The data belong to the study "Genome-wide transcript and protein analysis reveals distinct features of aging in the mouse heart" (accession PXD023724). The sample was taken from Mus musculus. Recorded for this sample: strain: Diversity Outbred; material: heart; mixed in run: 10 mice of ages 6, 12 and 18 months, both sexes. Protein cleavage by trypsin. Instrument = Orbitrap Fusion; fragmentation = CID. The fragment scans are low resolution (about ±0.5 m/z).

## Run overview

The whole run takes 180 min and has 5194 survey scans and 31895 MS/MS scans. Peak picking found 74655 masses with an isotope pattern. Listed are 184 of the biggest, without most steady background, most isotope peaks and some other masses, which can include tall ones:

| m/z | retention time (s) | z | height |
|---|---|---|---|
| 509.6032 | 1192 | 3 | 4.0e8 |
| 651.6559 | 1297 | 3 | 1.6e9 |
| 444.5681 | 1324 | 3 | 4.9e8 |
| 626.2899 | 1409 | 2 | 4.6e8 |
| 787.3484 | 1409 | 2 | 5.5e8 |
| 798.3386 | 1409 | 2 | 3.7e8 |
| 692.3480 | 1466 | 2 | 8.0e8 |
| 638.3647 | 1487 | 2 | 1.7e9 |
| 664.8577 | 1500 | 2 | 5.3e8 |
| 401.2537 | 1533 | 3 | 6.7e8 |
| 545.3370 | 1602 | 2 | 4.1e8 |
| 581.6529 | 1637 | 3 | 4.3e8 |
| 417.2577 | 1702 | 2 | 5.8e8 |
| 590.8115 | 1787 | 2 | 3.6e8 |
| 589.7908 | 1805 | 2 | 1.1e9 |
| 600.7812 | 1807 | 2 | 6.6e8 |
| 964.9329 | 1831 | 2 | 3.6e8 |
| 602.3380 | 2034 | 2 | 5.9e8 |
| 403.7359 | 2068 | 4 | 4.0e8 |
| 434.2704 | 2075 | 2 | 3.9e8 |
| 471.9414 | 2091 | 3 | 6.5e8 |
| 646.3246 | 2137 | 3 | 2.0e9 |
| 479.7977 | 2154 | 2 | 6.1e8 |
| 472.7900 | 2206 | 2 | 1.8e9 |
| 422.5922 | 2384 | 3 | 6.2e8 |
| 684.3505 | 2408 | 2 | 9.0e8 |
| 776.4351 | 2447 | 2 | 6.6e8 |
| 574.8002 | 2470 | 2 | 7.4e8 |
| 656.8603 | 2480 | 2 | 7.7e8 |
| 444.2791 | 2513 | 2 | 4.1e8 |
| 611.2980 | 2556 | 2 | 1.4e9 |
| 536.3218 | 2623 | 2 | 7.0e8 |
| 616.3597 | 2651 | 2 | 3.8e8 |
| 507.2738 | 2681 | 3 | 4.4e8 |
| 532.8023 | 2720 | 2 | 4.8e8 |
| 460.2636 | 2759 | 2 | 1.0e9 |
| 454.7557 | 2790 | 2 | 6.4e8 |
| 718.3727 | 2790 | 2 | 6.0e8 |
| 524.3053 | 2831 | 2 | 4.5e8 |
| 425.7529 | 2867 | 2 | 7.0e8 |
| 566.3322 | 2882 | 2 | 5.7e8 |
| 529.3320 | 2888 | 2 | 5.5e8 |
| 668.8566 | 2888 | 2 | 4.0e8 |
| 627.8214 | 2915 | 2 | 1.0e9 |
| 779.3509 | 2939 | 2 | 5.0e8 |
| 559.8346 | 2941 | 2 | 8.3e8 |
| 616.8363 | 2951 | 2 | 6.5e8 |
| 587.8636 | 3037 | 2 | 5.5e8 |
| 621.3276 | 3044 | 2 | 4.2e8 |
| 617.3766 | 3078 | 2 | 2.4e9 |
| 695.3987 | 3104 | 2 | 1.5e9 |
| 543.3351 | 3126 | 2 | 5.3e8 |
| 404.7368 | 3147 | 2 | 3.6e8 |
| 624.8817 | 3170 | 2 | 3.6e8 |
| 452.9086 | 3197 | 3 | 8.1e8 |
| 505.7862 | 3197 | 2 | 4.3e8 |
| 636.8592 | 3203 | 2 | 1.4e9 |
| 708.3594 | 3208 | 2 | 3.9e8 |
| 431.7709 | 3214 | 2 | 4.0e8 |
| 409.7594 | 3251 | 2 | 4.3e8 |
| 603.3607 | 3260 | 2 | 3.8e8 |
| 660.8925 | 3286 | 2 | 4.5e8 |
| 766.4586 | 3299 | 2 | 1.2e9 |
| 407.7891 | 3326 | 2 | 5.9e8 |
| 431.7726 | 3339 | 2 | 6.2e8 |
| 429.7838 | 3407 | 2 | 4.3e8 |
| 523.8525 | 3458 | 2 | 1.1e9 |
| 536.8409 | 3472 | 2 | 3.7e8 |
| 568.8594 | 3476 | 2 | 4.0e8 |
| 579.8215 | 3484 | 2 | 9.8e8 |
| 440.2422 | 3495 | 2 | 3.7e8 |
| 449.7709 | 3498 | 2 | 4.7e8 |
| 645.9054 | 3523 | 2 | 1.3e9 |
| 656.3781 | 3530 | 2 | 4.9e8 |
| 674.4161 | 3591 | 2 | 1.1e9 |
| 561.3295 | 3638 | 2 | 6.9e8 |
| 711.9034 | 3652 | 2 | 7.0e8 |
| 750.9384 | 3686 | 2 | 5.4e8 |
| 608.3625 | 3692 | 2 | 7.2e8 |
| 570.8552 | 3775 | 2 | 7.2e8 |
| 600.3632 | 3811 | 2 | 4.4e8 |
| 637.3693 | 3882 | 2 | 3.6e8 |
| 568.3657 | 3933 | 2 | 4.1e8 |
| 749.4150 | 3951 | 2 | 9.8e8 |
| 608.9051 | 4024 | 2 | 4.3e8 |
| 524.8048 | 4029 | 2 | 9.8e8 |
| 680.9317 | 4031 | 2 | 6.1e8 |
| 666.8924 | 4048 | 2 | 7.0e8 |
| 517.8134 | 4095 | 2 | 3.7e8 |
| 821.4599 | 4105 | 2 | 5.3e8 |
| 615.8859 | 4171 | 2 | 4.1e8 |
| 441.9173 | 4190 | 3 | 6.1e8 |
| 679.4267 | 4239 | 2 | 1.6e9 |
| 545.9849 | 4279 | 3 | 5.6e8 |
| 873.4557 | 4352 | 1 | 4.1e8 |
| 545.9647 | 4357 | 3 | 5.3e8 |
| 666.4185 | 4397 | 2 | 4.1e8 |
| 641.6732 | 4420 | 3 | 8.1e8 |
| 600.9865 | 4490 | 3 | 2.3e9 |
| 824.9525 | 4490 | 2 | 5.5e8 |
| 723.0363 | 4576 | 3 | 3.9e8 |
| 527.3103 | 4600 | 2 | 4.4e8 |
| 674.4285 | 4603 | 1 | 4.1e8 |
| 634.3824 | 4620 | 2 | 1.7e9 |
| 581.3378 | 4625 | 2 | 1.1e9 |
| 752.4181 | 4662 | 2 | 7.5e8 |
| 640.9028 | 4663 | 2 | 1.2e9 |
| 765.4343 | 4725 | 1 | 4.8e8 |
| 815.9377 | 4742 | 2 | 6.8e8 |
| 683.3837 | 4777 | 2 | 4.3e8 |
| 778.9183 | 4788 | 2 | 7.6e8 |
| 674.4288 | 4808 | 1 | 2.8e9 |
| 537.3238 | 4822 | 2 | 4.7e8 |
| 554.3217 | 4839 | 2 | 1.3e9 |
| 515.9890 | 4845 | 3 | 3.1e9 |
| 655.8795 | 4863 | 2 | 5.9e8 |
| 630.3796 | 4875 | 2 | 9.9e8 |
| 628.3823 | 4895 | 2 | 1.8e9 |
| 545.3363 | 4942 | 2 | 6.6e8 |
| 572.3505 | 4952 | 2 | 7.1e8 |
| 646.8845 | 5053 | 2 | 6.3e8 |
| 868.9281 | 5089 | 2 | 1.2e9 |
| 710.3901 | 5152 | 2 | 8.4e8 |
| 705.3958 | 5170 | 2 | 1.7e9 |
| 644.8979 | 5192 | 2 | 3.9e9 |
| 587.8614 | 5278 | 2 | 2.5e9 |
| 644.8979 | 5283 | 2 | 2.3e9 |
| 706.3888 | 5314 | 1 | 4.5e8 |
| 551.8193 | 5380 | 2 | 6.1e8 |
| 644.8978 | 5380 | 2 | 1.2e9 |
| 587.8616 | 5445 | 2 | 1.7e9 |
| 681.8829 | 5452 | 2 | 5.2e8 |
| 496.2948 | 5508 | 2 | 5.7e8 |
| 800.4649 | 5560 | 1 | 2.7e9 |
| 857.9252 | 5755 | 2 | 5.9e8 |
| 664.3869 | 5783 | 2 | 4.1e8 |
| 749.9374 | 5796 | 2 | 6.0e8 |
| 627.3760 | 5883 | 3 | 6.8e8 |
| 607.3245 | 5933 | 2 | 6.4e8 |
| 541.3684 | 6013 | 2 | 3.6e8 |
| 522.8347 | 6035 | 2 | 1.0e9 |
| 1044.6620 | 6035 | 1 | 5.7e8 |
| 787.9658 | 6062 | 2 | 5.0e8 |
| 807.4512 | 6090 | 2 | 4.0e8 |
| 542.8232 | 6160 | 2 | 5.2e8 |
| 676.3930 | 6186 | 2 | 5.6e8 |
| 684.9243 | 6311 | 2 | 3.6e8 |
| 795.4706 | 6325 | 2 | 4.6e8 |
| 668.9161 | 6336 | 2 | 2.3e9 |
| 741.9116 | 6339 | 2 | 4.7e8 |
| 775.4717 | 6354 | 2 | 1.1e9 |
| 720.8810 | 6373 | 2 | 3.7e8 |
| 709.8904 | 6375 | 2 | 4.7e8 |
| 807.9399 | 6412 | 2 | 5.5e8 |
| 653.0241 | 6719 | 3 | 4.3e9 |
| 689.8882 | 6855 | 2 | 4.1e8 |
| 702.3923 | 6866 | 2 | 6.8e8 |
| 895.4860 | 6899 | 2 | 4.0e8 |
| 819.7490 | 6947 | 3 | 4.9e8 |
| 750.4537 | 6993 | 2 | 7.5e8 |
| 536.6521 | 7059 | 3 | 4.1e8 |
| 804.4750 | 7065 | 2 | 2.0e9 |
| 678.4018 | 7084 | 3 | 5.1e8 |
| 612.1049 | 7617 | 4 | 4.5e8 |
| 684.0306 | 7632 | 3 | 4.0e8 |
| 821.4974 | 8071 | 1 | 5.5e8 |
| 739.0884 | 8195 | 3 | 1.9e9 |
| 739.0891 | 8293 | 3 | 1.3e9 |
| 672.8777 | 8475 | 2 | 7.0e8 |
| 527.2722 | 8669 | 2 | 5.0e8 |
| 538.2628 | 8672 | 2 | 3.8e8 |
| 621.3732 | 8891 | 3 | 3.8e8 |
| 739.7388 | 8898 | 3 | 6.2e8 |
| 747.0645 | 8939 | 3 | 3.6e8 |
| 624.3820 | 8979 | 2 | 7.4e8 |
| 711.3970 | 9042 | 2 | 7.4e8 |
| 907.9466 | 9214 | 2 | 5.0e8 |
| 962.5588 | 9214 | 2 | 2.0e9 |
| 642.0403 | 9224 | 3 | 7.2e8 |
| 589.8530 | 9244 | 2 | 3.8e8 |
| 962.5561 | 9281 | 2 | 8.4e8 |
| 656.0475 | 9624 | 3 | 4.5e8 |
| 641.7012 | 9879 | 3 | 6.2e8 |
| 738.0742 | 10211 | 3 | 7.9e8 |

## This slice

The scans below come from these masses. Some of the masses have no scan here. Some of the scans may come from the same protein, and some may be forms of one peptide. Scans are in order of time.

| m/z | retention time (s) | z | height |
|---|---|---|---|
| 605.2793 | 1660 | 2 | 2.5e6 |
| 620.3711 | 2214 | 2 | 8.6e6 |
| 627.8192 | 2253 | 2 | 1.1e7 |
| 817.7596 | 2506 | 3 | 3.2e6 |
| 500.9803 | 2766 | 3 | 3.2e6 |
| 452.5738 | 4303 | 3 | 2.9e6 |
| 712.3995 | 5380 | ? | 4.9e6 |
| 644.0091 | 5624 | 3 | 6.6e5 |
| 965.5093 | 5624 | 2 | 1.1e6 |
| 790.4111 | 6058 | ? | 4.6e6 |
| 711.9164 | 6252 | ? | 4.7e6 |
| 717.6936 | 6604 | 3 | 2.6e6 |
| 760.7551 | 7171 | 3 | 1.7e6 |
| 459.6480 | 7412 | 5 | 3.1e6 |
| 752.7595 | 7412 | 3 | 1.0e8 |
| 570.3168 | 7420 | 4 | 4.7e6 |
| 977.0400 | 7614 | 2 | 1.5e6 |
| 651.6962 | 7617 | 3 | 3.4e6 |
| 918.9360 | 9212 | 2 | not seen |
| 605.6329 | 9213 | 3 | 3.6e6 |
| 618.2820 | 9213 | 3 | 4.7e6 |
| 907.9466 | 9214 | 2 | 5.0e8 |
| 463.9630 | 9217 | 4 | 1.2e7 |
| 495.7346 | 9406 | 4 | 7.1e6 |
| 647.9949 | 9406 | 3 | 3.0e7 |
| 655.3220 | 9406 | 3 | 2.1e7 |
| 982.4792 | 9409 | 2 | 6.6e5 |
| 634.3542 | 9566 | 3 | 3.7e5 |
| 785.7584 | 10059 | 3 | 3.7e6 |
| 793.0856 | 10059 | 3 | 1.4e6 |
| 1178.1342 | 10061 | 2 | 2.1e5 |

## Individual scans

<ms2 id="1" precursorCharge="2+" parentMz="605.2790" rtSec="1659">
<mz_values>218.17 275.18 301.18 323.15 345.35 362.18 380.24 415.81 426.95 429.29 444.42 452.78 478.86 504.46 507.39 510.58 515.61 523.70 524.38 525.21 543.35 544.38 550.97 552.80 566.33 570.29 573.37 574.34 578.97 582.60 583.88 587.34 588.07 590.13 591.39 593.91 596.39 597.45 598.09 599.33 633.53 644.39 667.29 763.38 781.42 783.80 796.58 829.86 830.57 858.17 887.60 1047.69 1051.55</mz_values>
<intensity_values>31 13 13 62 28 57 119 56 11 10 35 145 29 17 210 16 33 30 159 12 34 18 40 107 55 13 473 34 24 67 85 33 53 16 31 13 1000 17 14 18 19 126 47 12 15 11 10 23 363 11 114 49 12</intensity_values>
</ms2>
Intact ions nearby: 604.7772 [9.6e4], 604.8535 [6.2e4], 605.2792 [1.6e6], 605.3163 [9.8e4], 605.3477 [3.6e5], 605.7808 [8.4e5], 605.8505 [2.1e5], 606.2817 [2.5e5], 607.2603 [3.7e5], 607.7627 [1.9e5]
Putative peptide: (tmt)-AQNTWGC(cam)GS
Est. probability: 0.99
What each peak is: 323.15 y3, 380.24 y4, 566.33 y5, 667.29 y6, 543.35 b3, 644.39 b4, 830.57 b5, 887.60 b6, 1047.69 b7, 362.18 y4-H2O, 515.61 a3, 596.39 prec-H2O 2+

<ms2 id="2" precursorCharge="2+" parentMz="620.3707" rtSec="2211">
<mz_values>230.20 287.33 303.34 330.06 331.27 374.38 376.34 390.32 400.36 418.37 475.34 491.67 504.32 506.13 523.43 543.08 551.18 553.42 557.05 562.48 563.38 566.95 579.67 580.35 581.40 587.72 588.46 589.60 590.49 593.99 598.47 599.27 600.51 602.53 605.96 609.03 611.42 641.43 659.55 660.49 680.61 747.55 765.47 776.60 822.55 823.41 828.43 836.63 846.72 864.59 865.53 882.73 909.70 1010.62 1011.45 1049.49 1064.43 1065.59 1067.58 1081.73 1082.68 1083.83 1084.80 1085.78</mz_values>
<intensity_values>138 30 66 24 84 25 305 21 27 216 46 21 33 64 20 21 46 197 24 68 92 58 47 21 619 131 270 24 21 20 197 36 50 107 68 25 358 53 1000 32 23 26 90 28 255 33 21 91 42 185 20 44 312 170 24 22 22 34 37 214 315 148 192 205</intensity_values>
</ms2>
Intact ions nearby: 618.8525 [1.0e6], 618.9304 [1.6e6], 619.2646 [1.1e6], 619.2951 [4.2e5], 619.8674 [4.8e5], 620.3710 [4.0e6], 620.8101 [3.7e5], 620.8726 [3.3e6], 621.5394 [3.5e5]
Putative peptide: (tmt)-TSYPSVK(tmt)
Est. probability: 0.99
What each peak is: 376.34 y1, 475.34 y2, 562.48 y3, 659.55 y4, 822.55 y5, 909.70 y6, 331.27 b1, 418.37 b2, 581.40 b3, 765.47 b5, 864.59 b6, 641.43 y4-H2O, 400.36 b2-H2O, 563.38 b3-H2O, 747.55 b5-H2O, 303.34 a1, 390.32 a2, 553.42 a3, 611.42 prec-H2O 2+, 823.41 y5 isotope, 865.53 b6 isotope

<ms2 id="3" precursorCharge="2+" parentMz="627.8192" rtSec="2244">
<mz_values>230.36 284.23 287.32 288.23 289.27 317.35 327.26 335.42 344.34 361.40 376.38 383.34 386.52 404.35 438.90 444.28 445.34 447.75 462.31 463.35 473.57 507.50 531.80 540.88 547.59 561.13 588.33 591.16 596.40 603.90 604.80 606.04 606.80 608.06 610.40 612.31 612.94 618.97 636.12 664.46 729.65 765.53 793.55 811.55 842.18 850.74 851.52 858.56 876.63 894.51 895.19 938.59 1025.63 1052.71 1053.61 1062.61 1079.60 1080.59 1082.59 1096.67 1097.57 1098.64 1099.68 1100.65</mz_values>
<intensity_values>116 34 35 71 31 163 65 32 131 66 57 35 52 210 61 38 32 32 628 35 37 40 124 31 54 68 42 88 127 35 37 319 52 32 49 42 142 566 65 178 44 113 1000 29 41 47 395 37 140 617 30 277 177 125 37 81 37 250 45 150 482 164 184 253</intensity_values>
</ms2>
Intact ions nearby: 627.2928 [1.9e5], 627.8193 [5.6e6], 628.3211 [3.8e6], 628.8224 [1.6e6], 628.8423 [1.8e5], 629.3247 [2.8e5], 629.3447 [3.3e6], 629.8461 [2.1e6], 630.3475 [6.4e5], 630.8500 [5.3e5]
Putative peptide: (tmt)-SSPYETWR
Est. probability: 0.99
What each peak is: 361.40 y2, 462.31 y3, 851.52 y6, 938.59 y7, 317.35 b1, 404.35 b2, 664.46 b4, 793.55 b5, 894.51 b6, 1080.59 b7, 344.34 y2-NH3, 444.28 y3-H2O, 876.63 b6-H2O, 1062.61 b7-H2O, 376.38 a2, 765.53 a5, 618.97 prec-H2O 2+, 463.35 y3 isotope

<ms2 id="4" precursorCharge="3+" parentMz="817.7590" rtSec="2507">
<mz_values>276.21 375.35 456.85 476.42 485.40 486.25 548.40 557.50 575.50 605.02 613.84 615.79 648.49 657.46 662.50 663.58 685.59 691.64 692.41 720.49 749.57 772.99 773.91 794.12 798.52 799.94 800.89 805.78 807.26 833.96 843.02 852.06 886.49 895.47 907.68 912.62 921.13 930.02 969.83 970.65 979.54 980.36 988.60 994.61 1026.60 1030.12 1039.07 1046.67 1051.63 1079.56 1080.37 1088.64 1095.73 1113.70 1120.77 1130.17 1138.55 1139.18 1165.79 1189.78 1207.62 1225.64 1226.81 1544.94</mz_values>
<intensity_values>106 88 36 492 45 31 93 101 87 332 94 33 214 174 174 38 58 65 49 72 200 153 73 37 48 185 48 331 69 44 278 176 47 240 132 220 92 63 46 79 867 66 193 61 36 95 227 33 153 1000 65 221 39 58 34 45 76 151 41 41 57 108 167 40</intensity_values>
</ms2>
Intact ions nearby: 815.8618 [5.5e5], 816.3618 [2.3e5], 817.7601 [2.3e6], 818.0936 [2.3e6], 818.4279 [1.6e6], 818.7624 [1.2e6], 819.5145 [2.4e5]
Putative peptide: (tmt)-AAGGAGAQVGGSISSGSSASSVTVTR
Est. probability: 0.99
What each peak is: 276.21 y2, 375.35 y3, 476.42 y4, 575.50 y5, 662.50 y6, 749.57 y7, 907.68 y9, 994.61 y10, 1051.63 y11, 1138.55 y12, 1225.64 y13, 685.59 b7, 912.62 b9, 1026.60 b11, 1113.70 b12, 1226.81 b13, 1544.94 b17, 772.99 b17 2+, 852.06 b19 2+, 895.47 b20 2+, 988.60 b22 2+, 1039.07 b23 2+, 1088.64 b24 2+, 1139.18 b25 2+, 1120.77 y12-H2O, 1095.73 b12-H2O, 605.02 b13-H2O 2+, 648.49 b14-H2O 2+, 720.49 b16-H2O 2+, 843.02 b19-H2O 2+, 886.49 b20-H2O 2+, 979.54 b22-H2O 2+, 1030.12 b23-H2O 2+, 1079.56 b24-H2O 2+, 1130.17 b25-H2O 2+, 557.50 b5 or y5-H2O, 657.46 b14 2+ or a7, 663.58 y6 isotope

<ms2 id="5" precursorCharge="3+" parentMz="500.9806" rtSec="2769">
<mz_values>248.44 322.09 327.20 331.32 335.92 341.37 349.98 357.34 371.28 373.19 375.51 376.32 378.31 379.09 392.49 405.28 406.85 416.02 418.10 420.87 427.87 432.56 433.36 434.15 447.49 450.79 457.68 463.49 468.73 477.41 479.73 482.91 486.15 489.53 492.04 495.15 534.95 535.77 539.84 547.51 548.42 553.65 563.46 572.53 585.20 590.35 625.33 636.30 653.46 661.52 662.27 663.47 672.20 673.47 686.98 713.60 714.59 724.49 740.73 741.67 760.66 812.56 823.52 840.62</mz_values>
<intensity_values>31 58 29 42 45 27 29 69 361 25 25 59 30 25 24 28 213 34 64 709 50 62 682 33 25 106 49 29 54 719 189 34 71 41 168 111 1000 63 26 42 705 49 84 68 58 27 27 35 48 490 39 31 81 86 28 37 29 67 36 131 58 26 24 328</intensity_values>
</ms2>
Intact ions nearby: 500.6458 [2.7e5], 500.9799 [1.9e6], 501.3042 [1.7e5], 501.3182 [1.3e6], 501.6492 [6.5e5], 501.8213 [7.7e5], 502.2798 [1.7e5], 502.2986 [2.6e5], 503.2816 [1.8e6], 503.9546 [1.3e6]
Putative peptide: (tmt)-RGAGVAVLDGK(tmt)
Est. probability: 0.99
What each peak is: 376.32 y1, 433.36 y2, 548.42 y3, 661.52 y4, 760.66 y5, 741.67 b6, 371.28 b6 2+, 840.62 b7, 420.87 b7 2+, 477.41 b8 2+, 534.95 b9 2+, 563.46 b10 2+, 495.15 prec-H2O 3+

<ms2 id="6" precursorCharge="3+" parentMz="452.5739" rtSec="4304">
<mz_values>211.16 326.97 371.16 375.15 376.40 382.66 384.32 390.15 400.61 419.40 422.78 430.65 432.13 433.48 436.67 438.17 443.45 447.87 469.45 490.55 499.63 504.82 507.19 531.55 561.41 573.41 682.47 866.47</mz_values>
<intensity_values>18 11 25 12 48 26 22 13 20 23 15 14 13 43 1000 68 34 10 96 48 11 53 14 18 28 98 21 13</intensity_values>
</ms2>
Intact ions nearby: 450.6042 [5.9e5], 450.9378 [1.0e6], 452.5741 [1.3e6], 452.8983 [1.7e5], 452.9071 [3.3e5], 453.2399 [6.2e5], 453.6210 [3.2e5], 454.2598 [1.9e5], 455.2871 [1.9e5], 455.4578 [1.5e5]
Putative peptide: (tmt)-M(ox)LM(ox)NDNK(tmt)
Est. probability: 0.65
What each peak is: -

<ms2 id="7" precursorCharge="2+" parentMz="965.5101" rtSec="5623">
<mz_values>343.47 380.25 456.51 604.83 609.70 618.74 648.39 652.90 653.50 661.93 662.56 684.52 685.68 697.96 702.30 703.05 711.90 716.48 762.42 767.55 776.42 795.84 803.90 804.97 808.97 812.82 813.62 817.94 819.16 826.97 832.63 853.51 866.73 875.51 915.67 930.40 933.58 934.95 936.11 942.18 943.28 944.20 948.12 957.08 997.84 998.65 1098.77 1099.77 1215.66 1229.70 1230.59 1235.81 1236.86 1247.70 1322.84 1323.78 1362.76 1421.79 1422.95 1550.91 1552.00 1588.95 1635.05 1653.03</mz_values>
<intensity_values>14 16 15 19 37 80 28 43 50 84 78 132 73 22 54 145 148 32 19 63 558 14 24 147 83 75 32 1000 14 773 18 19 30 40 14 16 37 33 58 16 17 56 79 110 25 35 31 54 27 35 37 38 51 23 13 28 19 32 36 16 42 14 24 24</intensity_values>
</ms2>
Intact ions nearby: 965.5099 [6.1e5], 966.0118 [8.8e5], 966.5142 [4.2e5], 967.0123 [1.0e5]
Putative peptide: (tmt)-ILLDQGQTHSVETPY
Est. probability: 0.99
What each peak is: 380.25 y3, 933.58 y8, 684.52 b4, 997.84 b7, 1098.77 b8, 1235.81 b9, 661.93 b10 2+, 1421.79 b11, 1550.91 b12, 776.42 b12 2+, 1635.05 b13-NH3, 685.68 b4 isotope

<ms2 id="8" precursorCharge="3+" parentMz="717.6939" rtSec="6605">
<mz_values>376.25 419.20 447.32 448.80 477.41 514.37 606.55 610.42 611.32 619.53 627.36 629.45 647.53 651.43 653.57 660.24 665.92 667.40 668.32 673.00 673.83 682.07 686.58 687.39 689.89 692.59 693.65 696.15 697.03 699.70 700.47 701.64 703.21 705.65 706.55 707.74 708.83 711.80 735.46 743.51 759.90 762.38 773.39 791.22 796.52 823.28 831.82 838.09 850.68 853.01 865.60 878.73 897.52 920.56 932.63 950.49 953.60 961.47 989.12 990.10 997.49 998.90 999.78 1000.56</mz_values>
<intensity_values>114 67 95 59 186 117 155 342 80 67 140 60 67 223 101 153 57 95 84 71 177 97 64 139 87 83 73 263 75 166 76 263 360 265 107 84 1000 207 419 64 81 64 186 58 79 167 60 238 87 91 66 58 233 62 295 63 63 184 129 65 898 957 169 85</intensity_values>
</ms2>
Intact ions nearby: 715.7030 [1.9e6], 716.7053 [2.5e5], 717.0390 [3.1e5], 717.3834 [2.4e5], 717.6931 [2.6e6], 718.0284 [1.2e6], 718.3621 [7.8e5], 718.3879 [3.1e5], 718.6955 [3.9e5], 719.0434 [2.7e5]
Putative peptide: (tmt)-GC(cam)LSVGESFLDEETK(tmt) + a sodium ion in place of a proton (+21.982 Da) (site open)
Est. probability: 0.90
What each peak is: 376.25 y1, 477.41 y2, 606.55 y3, 735.46 y4, 850.68 y5, 703.21 y10 2+, 796.52 y12 2+, 853.01 y13 2+, 447.32 b2, 647.53 b4, 651.43 b10 2+, 708.83 b11 2+, 773.39 b12 2+, 838.09 b13 2+, 629.45 b4-H2O, 419.20 a2, 711.80 prec-H2O 3+

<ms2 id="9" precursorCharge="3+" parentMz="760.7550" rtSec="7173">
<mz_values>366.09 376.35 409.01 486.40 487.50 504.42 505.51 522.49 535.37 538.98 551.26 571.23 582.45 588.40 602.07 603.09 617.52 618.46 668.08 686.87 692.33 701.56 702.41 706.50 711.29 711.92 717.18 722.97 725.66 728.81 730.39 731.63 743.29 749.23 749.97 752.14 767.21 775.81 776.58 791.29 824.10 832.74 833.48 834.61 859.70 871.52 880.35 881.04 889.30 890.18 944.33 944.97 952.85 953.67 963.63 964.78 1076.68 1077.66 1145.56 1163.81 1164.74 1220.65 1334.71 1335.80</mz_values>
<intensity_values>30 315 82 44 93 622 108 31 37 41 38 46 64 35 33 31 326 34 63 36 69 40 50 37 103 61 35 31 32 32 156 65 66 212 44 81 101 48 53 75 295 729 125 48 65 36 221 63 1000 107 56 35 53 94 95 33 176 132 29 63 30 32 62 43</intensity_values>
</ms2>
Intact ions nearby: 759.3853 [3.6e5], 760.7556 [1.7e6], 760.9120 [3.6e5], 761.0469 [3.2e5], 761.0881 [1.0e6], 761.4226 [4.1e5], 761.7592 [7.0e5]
Putative peptide: (tmt)-LFSQEELSGNSELIQK(tmt)
Est. probability: 0.99
What each peak is: 376.35 y1, 504.42 y2, 617.52 y3, 730.39 y4, 859.70 y5, 963.63 b6, 1076.68 b7, 1163.81 b8, 582.45 b8 2+, 1220.65 b9, 1334.71 b10, 668.08 b10 2+, 711.29 b11 2+, 832.74 b13 2+, 889.30 b14 2+, 486.40 y2-H2O, 702.41 b11-H2O 2+, 767.21 b12-H2O 2+, 505.51 y2 isotope, 618.46 y3 isotope, 964.78 b6 isotope, 1077.66 b7 isotope, 1164.74 b8 isotope, 1335.80 b10 isotope

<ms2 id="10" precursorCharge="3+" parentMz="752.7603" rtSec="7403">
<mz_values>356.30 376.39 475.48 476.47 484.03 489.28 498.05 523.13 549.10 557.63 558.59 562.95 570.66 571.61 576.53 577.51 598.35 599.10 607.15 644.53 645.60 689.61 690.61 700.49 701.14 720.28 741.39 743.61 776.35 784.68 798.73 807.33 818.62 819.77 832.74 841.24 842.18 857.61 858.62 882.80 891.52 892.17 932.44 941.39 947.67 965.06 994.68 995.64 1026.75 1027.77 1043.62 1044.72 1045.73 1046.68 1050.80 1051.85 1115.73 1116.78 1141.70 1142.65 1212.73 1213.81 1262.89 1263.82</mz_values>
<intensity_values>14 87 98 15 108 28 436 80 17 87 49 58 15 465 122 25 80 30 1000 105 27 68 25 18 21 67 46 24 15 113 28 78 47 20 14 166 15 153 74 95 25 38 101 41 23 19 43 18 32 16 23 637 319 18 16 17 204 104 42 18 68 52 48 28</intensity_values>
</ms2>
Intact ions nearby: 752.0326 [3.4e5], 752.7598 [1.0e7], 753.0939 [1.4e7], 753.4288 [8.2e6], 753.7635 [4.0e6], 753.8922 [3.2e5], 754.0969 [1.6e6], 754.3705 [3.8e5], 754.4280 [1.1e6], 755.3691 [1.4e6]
Putative peptide: (tmt)-VSLDVNHFAPEELTVK(tmt)
Est. probability: 0.99
What each peak is: 376.39 y1, 475.48 y2, 576.53 y3, 689.61 y4, 818.62 y5, 947.67 y6, 1044.72 y7, 1115.73 y8, 1262.89 y9, 807.33 y12 2+, 644.53 b4, 743.61 b5, 857.61 b6, 994.68 b7, 498.05 b7 2+, 1141.70 b8, 571.61 b8 2+, 1212.73 b9, 607.15 b9 2+, 784.68 b12 2+, 841.24 b13 2+, 891.52 b14 2+, 1026.75 y7-H2O, 882.80 b14-H2O 2+, 932.44 b15-H2O 2+ or b15-NH3 2+, 476.47 y2 isotope, 577.51 y3 isotope, 645.60 b4 isotope, 690.61 y4 isotope, 819.77 y5 isotope, 858.62 b6 isotope, 995.64 b7 isotope, 1027.77 y7-H2O isotope, 1045.73 y7 isotope, 1116.78 y8 isotope, 1142.65 b8 isotope, 1213.81 b9 isotope, 1263.82 y9 isotope

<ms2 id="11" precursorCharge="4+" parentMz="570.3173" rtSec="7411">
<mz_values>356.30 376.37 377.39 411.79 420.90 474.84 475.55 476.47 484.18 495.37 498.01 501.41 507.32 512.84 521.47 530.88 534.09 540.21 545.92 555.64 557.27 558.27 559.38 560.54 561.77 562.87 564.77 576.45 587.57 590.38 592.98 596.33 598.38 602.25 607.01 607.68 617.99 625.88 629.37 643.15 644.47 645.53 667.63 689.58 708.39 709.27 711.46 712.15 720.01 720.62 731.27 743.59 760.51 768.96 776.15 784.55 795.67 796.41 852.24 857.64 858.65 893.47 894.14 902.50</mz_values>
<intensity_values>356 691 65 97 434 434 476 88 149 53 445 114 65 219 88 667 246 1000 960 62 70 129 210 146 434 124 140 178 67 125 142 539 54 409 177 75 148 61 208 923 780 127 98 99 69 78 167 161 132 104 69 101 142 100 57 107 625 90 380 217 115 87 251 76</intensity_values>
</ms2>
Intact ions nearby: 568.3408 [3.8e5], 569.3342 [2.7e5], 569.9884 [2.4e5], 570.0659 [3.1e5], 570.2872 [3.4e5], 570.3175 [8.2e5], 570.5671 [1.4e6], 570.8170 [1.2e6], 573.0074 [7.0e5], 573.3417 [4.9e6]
Relative to scan 10, the neutral mass is about 21.98 Da heavier. Recurring here: scan 10's b5, b6, b7 2+, b9 2+, y1, y2, y3 and y4. Moved by the same mass, divided by the ion's charge: that scan's b12 2+ to 795.67, b13 2+ to 852.24, b14 2+ to 902.50.
Putative peptide: (tmt)-VSLDVNHFAPEELTVK(tmt), carrying a sodium ion in place of a proton (+21.982 Da) at an undetermined site
Est. probability: 0.90
What each peak is: 376.37 y1, 475.55 y2, 576.45 y3, 689.58 y4, 420.90 y5 2+, 534.09 y7 2+, 643.15 y9 2+, 474.84 y10 3+, 545.92 y12 3+, 644.47 b4, 743.59 b5, 857.64 b6, 498.01 b7 2+, 607.01 b9 2+, 720.01 b11 2+, 795.67 b12 2+, 852.24 b13 2+, 902.50 b14 2+, 501.41 a3, 377.39 y1 isotope, 476.47 y2 isotope, 645.53 b4 isotope, 858.65 b6 isotope

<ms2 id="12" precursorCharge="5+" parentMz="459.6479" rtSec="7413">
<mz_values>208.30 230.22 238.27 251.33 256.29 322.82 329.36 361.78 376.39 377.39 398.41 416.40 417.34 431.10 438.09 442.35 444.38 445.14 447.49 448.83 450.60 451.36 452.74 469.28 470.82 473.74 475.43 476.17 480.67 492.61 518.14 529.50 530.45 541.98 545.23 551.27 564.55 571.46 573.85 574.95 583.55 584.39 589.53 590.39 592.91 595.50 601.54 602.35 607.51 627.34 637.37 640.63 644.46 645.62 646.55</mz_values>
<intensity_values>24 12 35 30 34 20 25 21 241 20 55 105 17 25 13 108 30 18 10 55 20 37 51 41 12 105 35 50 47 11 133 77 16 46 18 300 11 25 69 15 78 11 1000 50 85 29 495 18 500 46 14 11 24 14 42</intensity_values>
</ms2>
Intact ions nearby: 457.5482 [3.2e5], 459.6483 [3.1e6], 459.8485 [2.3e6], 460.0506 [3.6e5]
Compared with scan 10, this peptide measures about 37.94 Da heavier. Shared peaks include that scan's b4, b8 2+, y1 and y2.
Putative peptide: (tmt)-VSLDVNHFAPEELTVK(tmt) with a calcium ion in place of two protons (+37.947 Da) (unlocalised)
Est. probability: 0.90
What each peak is: 376.39 y1, 475.43 y2, 518.14 y11 3+, 551.27 y12 3+, 589.53 y13 3+, 329.36 b1, 416.40 b2, 529.50 b3, 644.46 b4, 571.46 b8 2+, 377.39 y1 isotope, 417.34 b2 isotope, 530.45 b3 isotope

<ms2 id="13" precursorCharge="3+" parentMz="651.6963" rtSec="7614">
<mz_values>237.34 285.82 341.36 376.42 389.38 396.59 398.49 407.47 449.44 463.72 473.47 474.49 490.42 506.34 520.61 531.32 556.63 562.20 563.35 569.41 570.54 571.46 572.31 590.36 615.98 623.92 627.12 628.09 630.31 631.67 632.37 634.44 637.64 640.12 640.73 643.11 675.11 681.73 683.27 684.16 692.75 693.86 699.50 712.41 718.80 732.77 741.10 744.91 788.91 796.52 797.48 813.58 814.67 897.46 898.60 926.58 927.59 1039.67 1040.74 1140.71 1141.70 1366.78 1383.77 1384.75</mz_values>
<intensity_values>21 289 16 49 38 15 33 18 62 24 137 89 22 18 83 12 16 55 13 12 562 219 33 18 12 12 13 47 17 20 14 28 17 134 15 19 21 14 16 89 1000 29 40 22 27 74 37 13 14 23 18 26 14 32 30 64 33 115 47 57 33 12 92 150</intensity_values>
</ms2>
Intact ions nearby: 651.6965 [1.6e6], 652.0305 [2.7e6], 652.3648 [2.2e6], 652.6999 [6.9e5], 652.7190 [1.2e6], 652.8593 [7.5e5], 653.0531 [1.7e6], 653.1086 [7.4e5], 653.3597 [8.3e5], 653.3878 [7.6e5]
Putative peptide: (tmt)-FIFSSDITNEPPK(tmt)
Est. probability: 0.99
What each peak is: 376.42 y1, 473.47 y2, 237.34 y2 2+, 570.54 y3, 285.82 y3 2+, 699.50 y4, 813.58 y5, 490.42 b2, 926.58 b6, 1039.67 b7, 520.61 b7 2+, 1140.71 b8, 628.09 b9 2+, 1383.77 b10, 692.75 b10 2+, 741.10 b11 2+, 796.52 y5-NH3, 571.46 y3 isotope, 814.67 y5 isotope, 927.59 b6 isotope, 1040.74 b7 isotope, 1141.70 b8 isotope

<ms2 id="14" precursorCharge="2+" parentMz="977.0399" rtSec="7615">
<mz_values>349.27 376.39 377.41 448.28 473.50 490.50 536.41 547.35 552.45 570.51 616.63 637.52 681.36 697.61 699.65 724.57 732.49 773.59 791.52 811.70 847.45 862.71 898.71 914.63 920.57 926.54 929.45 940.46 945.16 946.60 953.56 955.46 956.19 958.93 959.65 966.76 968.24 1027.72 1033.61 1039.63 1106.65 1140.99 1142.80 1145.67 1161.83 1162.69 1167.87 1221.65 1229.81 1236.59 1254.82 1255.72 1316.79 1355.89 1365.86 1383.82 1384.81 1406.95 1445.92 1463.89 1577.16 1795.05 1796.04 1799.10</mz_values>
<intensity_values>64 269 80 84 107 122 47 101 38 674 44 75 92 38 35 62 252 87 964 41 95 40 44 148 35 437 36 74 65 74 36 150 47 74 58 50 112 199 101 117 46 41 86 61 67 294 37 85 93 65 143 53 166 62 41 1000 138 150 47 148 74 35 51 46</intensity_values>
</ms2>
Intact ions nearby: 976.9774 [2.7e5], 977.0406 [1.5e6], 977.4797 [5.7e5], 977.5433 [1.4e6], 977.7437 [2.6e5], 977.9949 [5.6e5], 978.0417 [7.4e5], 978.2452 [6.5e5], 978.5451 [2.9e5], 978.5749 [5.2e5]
Same neutral mass as scan 13, in a different charge state and at about the same time. The peaks in common include scan 13's b2, b6, b7, b10, y1, y2, y3 and y4.
Putative peptide: (tmt)-FIFSSDITNEPPK(tmt)
Est. probability: 0.99
What each peak is: 376.39 y1, 473.50 y2, 570.51 y3, 699.65 y4, 914.63 y6, 1027.72 y7, 1142.80 y8, 1229.81 y9, 1316.79 y10, 1463.89 y11, 732.49 y11 2+, 490.50 b2, 637.52 b3, 724.57 b4, 811.70 b5, 926.54 b6, 1039.63 b7, 1254.82 b9, 1383.82 b10, 552.45 y3-H2O, 1445.92 y11-H2O, 1365.86 b10-H2O, 349.27 a1, 1355.89 a10, 968.24 prec-H2O 2+, 1255.72 b9 isotope, 1384.81 b10 isotope

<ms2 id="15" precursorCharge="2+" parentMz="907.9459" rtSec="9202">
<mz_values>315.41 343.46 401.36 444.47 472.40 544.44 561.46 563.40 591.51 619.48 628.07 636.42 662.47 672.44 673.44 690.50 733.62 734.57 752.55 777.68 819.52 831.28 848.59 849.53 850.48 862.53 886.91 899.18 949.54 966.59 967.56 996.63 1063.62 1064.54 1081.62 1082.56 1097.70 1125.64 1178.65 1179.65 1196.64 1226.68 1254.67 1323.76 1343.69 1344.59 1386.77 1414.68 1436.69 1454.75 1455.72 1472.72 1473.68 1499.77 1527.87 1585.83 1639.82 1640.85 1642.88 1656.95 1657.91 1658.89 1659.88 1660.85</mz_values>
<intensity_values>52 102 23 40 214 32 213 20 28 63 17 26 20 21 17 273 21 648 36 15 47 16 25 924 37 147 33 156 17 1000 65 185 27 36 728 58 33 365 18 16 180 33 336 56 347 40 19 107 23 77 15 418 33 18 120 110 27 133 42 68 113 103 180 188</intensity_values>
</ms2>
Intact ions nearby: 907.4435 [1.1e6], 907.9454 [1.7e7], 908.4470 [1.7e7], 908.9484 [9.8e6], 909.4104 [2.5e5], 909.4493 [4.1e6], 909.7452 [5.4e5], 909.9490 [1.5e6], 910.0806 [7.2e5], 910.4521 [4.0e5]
Putative peptide: (tmt)-IEFDDFEEC(cam)LLR
Est. probability: 0.99
What each peak is: 401.36 y3, 561.46 y4, 690.50 y5, 819.52 y6, 966.59 y7, 1081.62 y8, 1196.64 y9, 1343.69 y10, 1472.72 y11, 343.46 b1, 472.40 b2, 619.48 b3, 734.57 b4, 849.53 b5, 996.63 b6, 1125.64 b7, 1254.67 b8, 1414.68 b9, 1527.87 b10, 1640.85 b11, 544.44 y4-NH3, 949.54 y7-NH3, 1063.62 y8-H2O, 1064.54 y8-NH3, 1178.65 y9-H2O, 1454.75 y11-H2O, 315.41 a1, 444.47 a2, 591.51 a3, 1097.70 a7, 1226.68 a8, 899.18 prec-H2O 2+, 850.48 b5 isotope, 967.56 y7 isotope, 1082.56 y8 isotope, 1344.59 y10 isotope, 1473.68 y11 isotope

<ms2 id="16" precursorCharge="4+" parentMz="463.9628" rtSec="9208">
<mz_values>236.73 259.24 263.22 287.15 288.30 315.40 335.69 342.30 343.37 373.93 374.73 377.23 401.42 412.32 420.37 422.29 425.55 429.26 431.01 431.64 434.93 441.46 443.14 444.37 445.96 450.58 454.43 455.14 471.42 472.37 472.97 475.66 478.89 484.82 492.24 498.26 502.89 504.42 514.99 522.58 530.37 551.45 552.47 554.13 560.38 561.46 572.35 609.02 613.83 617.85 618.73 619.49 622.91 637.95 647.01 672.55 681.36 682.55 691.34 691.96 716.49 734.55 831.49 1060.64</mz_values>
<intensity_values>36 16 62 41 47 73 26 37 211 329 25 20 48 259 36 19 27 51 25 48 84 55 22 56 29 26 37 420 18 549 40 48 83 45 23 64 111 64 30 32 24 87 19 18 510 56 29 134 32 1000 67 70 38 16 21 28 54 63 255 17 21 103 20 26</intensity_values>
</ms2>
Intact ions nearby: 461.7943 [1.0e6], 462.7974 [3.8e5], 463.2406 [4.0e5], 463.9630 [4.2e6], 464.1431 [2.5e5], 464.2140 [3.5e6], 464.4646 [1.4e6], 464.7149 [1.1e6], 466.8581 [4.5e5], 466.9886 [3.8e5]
Compared with scan 15, this peptide measures about 37.94 Da heavier. Shared peaks include that scan's b1, b2, b3, b4 and y3.
Putative peptide: (tmt)-IEFDDFEEC(cam)LLR with a calcium ion in place of two protons (+37.947 Da); the site is not settled
Est. probability: 0.90
What each peak is: 288.30 y2, 401.42 y3, 429.26 y6 2+, 502.89 y7 2+, 560.38 y8 2+, 617.85 y9 2+, 691.34 y10 2+, 343.37 b1, 472.37 b2, 619.49 b3, 734.55 b4, 647.01 b8 2+, 672.55 y5-H2O, 551.45 y8-H2O 2+, 609.02 y9-H2O 2+, 454.43 b2-H2O, 716.49 b4-H2O, 315.40 a1, 444.37 a2

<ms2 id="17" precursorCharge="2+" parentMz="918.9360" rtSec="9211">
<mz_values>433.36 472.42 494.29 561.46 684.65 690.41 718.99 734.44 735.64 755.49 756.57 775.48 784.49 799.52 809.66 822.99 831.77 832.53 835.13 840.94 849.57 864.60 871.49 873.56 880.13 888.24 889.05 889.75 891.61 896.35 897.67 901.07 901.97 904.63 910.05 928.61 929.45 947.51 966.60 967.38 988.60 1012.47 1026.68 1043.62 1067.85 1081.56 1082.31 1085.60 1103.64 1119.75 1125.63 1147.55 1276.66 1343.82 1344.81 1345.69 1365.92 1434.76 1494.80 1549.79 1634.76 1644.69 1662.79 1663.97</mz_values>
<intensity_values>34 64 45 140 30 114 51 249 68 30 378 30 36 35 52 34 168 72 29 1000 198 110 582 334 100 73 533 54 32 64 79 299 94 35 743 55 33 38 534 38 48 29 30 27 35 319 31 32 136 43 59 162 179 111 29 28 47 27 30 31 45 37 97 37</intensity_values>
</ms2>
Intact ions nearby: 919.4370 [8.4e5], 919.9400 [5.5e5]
Against scan 15, this peptide measures about 21.98 Da heavier. Shared peaks include that scan's b2, b4, b5, y4 and y5. Shifted by that mass: that scan's b7 to 1147.55, b8 to 1276.66, b10 to 1549.79, b11 to 1662.79, y7 to 988.60.
Putative peptide: (tmt)-IEFDDFEEC(cam)LLR, carrying a sodium ion in place of a proton (+21.982 Da) at an undetermined site
Est. probability: 0.90
What each peak is: 561.46 y4, 690.41 y5, 988.60 y7, 1103.64 y8, 1494.80 y11, 472.42 b2, 734.44 b4, 849.57 b5, 1147.55 b7, 1276.66 b8, 1549.79 b10, 1662.79 b11, 1085.60 y8-H2O, 1644.69 b11-H2O, 1634.76 a11, 910.05 prec-H2O 2+, 735.64 b4 isotope, 1663.97 b11 isotope

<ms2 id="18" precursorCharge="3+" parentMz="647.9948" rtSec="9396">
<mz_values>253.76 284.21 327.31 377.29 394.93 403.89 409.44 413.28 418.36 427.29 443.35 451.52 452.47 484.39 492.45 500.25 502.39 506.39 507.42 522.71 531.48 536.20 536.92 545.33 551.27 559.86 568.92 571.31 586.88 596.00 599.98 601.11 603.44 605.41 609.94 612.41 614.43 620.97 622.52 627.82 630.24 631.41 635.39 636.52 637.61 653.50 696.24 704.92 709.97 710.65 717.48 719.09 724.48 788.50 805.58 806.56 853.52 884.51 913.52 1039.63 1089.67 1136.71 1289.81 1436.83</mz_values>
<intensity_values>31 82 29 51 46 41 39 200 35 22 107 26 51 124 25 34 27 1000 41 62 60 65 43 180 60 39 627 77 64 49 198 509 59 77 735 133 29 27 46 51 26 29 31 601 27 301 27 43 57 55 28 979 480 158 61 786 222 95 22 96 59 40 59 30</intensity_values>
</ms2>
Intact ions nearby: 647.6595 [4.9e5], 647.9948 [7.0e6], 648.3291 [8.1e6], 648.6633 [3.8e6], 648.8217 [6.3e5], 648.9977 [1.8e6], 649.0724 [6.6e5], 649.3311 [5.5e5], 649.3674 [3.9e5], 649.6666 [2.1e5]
Putative peptide: (tmt)-FDLNSPWEAFPAYR
Est. probability: 0.99
What each peak is: 409.44 y3, 506.39 y4, 253.76 y4 2+, 653.50 y5, 327.31 y5 2+, 724.48 y6, 853.52 y7, 427.29 y7 2+, 1039.63 y8, 1136.71 y9, 568.92 y9 2+, 612.41 y10 2+, 377.29 b1, 492.45 b2, 605.41 b3, 806.56 b5, 1089.67 b7, 545.33 b7 2+, 609.94 b8 2+, 1289.81 b9, 1436.83 b10, 719.09 b10 2+, 884.51 b13 2+, 635.39 y5-H2O, 418.36 y7-H2O 2+, 559.86 y9-H2O 2+, 603.44 y10-H2O 2+, 788.50 b5-H2O, 601.11 b8-H2O 2+, 636.52 b9-H2O 2+, 709.97 b10-H2O 2+, 507.42 y4 isotope

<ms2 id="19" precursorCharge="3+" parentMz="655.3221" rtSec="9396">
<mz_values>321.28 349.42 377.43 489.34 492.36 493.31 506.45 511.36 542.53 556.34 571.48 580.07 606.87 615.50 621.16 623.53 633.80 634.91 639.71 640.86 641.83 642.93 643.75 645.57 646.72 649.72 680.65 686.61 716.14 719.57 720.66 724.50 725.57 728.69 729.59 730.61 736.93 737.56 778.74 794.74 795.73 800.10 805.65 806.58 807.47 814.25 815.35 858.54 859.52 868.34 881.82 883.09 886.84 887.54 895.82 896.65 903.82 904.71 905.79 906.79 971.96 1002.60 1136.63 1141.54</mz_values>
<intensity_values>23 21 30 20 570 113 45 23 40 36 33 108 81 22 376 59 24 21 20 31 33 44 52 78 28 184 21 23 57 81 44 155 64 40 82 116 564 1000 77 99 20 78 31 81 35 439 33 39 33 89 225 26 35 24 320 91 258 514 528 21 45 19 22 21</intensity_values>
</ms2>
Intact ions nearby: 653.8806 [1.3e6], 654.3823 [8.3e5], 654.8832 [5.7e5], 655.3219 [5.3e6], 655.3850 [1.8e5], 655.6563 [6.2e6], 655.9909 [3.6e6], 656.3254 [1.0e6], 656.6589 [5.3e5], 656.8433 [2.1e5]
Against scan 18, the neutral mass is about 21.98 Da heavier. Shared peaks include that scan's b1, b2, b5, y4 and y6. Shifted by that mass, divided by the ion's charge: that scan's b8 2+ to 621.16, b13 2+ to 895.82, y9 2+ to 580.07, y10 2+ to 623.53.
Putative peptide: (tmt)-FDLNSPWEAFPAYR + a sodium ion in place of a proton (+21.982 Da) (site open)
Est. probability: 0.90
What each peak is: 506.45 y4, 724.50 y6, 580.07 y9 2+, 623.53 y10 2+, 680.65 y11 2+, 736.93 y12 2+, 794.74 y13 2+, 377.43 b1, 492.36 b2, 719.57 b4, 806.58 b5, 621.16 b8 2+, 814.25 b12 2+, 895.82 b13 2+, 321.28 y2-NH3, 489.34 y4-NH3, 858.54 y7-NH3, 349.42 a1, 649.72 prec-H2O 3+, 493.31 b2 isotope, 720.66 b4 isotope, 725.57 y6 isotope, 807.47 b5 isotope

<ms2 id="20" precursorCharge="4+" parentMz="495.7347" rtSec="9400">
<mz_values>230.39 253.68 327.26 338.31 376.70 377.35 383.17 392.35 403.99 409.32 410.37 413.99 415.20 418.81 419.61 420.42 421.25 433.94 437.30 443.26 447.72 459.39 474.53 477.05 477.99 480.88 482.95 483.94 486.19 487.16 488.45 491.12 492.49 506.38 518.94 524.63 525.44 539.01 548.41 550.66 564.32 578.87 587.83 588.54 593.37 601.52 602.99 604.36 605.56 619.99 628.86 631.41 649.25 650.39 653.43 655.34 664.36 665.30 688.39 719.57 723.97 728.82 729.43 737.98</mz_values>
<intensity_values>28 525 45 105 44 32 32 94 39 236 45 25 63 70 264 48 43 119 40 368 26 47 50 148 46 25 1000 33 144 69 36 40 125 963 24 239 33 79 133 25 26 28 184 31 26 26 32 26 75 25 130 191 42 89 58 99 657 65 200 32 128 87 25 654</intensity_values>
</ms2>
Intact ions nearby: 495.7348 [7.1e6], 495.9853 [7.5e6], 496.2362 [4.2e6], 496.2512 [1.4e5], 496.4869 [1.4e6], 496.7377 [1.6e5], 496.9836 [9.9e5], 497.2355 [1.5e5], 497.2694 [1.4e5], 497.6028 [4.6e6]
Compared with scan 18, this peptide measures about 37.95 Da heavier. Recurring here: scan 18's b1, b2, y3, y4, y4 2+ and y5. Moved by the same mass, divided by the ion's charge: scan 18's b8 2+ to 628.86, b10 2+ to 737.98, y9 2+ to 587.83, y10 2+ to 631.41.
Putative peptide: (tmt)-FDLNSPWEAFPAYR + a calcium ion in place of two protons (+37.947 Da) (site open)
Est. probability: 0.90
What each peak is: 338.31 y2, 409.32 y3, 506.38 y4, 253.68 y4 2+, 653.43 y5, 587.83 y9 2+, 631.41 y10 2+, 688.39 y11 2+, 377.35 b1, 492.49 b2, 719.57 b4, 628.86 b8 2+, 664.36 b9 2+, 737.98 b10 2+, 655.34 b9-H2O 2+, 410.37 y3 isotope

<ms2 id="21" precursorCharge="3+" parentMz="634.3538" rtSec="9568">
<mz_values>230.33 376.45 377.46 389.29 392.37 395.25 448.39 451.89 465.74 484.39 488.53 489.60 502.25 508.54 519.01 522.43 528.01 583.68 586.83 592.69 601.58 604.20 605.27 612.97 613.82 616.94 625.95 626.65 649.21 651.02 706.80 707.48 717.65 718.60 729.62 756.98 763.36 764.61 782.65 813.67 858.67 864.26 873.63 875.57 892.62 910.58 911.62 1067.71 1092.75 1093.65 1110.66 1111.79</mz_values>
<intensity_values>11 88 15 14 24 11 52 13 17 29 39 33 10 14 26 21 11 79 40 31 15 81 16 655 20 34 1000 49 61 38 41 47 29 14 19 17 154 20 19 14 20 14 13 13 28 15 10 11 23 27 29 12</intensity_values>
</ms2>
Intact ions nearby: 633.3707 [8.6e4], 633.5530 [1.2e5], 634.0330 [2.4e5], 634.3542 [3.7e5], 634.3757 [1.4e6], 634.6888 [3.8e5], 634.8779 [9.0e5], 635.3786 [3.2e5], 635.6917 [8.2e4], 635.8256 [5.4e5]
Putative peptide: (tmt)-HFGPDFLEQIVLTR
Est. probability: 0.90
What each peak is: 858.67 y7, 392.37 b5 2+, 522.43 b7 2+, 586.83 b8 2+, 651.02 b9 2+, 707.48 b10 2+

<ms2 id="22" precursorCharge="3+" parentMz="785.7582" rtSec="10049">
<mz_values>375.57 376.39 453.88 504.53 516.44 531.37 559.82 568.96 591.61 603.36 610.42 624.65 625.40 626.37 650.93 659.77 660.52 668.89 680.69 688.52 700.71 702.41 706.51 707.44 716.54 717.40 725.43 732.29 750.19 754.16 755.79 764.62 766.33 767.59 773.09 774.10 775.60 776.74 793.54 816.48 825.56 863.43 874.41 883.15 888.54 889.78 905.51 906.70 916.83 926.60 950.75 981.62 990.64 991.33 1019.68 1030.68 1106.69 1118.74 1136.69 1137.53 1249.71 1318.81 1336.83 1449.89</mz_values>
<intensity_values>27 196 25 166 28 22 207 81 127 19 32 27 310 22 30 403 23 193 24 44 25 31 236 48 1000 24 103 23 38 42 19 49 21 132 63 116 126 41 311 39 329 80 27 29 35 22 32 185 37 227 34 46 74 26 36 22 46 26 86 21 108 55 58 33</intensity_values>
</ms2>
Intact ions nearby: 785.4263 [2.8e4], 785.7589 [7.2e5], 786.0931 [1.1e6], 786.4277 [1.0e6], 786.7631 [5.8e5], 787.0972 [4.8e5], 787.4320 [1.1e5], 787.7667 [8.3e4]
Putative peptide: (tmt)-FTQEQSWLSLISDSQK(tmt)
Est. probability: 0.99
What each peak is: 376.39 y1, 504.53 y2, 591.61 y3, 706.51 y4, 793.54 y5, 906.70 y6, 453.88 y6 2+, 1019.68 y7, 1106.69 y8, 610.42 y9 2+, 863.43 b5, 1136.69 b7, 568.96 b7 2+, 1249.71 b8, 625.40 b8 2+, 1336.83 b9, 668.89 b9 2+, 1449.89 b10, 725.43 b10 2+, 825.56 b12 2+, 883.15 b13 2+, 926.60 b14 2+, 688.52 y4-H2O, 775.60 y5-H2O, 888.54 y6-H2O, 1118.74 b7-H2O, 1318.81 b9-H2O, 659.77 b9-H2O 2+, 716.54 b10-H2O 2+, 773.09 b11-H2O 2+, 707.44 y4 isotope, 776.74 y5-H2O isotope, 1137.53 b7 isotope

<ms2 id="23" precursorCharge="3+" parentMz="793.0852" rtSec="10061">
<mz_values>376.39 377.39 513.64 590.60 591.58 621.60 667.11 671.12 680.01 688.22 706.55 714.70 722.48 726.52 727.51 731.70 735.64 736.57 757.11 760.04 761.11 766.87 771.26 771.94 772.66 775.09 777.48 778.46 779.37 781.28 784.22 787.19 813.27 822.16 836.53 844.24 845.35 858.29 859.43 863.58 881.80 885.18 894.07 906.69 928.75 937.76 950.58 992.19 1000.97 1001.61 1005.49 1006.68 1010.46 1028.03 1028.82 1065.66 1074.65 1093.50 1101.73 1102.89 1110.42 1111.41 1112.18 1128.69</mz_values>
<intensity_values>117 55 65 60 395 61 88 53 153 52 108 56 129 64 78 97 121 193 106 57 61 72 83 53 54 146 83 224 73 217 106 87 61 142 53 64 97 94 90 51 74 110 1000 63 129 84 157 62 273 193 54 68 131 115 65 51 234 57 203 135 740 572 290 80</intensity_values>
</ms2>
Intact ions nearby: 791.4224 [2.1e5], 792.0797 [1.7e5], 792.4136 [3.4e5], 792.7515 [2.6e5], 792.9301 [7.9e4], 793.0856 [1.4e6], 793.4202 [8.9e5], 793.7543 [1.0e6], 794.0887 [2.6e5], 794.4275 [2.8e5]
Putative peptide: no peptide assigned

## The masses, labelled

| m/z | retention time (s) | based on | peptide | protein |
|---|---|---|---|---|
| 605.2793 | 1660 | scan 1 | (tmt)-AQNTWGC(cam)GS | Lmna |
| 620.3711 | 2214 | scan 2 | (tmt)-TSYPSVK(tmt) | Entpd1 |
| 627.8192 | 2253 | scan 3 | (tmt)-SSPYETWR | Ttn (or a close relative) |
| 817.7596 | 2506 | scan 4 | (tmt)-AAGGAGAQVGGSISSGSSASSVTVTR | Lmna |
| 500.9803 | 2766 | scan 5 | (tmt)-RGAGVAVLDGK(tmt) | Ivns1abp |
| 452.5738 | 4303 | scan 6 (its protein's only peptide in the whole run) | (tmt)-M(ox)LM(ox)NDNK(tmt) (uncertain) | Efhc1, if the peptide is right (rests on one peptide) |
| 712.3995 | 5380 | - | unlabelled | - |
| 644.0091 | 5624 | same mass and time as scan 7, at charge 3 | (tmt)-ILLDQGQTHSVETPY | Ndrg2 |
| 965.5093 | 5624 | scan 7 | (tmt)-ILLDQGQTHSVETPY | Ndrg2 |
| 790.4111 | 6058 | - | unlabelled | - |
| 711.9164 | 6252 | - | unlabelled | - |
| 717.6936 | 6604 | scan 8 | (tmt)-GC(cam)LSVGESFLDEETK(tmt) plus a sodium ion in place of a proton (+21.982 Da), site not determined | Ttn |
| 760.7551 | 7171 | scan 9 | (tmt)-LFSQEELSGNSELIQK(tmt) | Ndrg2 |
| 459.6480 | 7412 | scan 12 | (tmt)-VSLDVNHFAPEELTVK(tmt), carrying a calcium ion in place of two protons (+37.947 Da) at an undetermined site | Hspb1 |
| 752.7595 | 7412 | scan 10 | (tmt)-VSLDVNHFAPEELTVK(tmt) | Hspb1 |
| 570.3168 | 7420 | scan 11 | (tmt)-VSLDVNHFAPEELTVK(tmt) + a sodium ion in place of a proton (+21.982 Da) (site open) | Hspb1 |
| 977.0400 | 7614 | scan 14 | (tmt)-FIFSSDITNEPPK(tmt) | Ttn |
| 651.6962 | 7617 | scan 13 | (tmt)-FIFSSDITNEPPK(tmt) | Ttn |
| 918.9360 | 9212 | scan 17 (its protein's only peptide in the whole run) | (tmt)-IEFDDFEEC(cam)LLR, carrying a sodium ion in place of a proton (+21.982 Da) at an undetermined site | Ndufs5 (rests on one peptide) |
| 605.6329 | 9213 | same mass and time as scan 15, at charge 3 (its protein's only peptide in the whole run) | (tmt)-IEFDDFEEC(cam)LLR | Ndufs5 (rests on one peptide) |
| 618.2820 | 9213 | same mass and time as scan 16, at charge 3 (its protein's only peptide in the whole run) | (tmt)-IEFDDFEEC(cam)LLR and a calcium ion in place of two protons (+37.947 Da), position not fixed by the fragments | Ndufs5 (rests on one peptide) |
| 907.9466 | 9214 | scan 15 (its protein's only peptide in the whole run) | (tmt)-IEFDDFEEC(cam)LLR | Ndufs5 (rests on one peptide) |
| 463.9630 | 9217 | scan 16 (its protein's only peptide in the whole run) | (tmt)-IEFDDFEEC(cam)LLR + a calcium ion in place of two protons (+37.947 Da) (site open) | Ndufs5 (rests on one peptide) |
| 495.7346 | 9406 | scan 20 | (tmt)-FDLNSPWEAFPAYR, carrying a calcium ion in place of two protons (+37.947 Da) at an undetermined site | Ndufs3 |
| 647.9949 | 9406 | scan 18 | (tmt)-FDLNSPWEAFPAYR | Ndufs3 |
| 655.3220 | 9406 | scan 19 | (tmt)-FDLNSPWEAFPAYR with a sodium ion in place of a proton (+21.982 Da) (unlocalised) | Ndufs3 |
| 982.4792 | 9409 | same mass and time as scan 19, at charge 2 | (tmt)-FDLNSPWEAFPAYR with a sodium ion in place of a proton (+21.982 Da); the site is not settled | Ndufs3 |
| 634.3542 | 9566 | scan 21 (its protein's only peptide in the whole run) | (tmt)-HFGPDFLEQIVLTR | Nt5m (rests on one peptide) |
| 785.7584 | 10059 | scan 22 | (tmt)-FTQEQSWLSLISDSQK(tmt) | Entpd1 |
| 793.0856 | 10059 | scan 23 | unlabelled | - |
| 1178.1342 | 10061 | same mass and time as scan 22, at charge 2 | (tmt)-FTQEQSWLSLISDSQK(tmt) | Entpd1 |

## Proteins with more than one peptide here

- Scans 1 and 4: 2 peptides of Prelamin-A/C (Lmna, P48678). These scans cover residues 516-524 and 600-625 of its 665 residues.
- Scans 2 and 22: 2 peptides of Ectonucleoside triphosphate diphosphohydrolase 1 (Entpd1, P55772). These scans cover residues 189-204 and 400-406 of its 510 residues.
- Scans 3, 8, 13 and 14: 3 peptides of Isoform 3 of Titin (Ttn, A2ASS6-3). These scans cover residues 3644-3658, 4103-4115 and 5060-5067 of its 5508 residues. 1 of the peptides could also come from a close relative.
- Scans 7 and 9: 2 peptides of Protein NDRG2 (Ndrg2, Q9QYG0). These scans cover residues 33-47 and 201-216 of its 371 residues.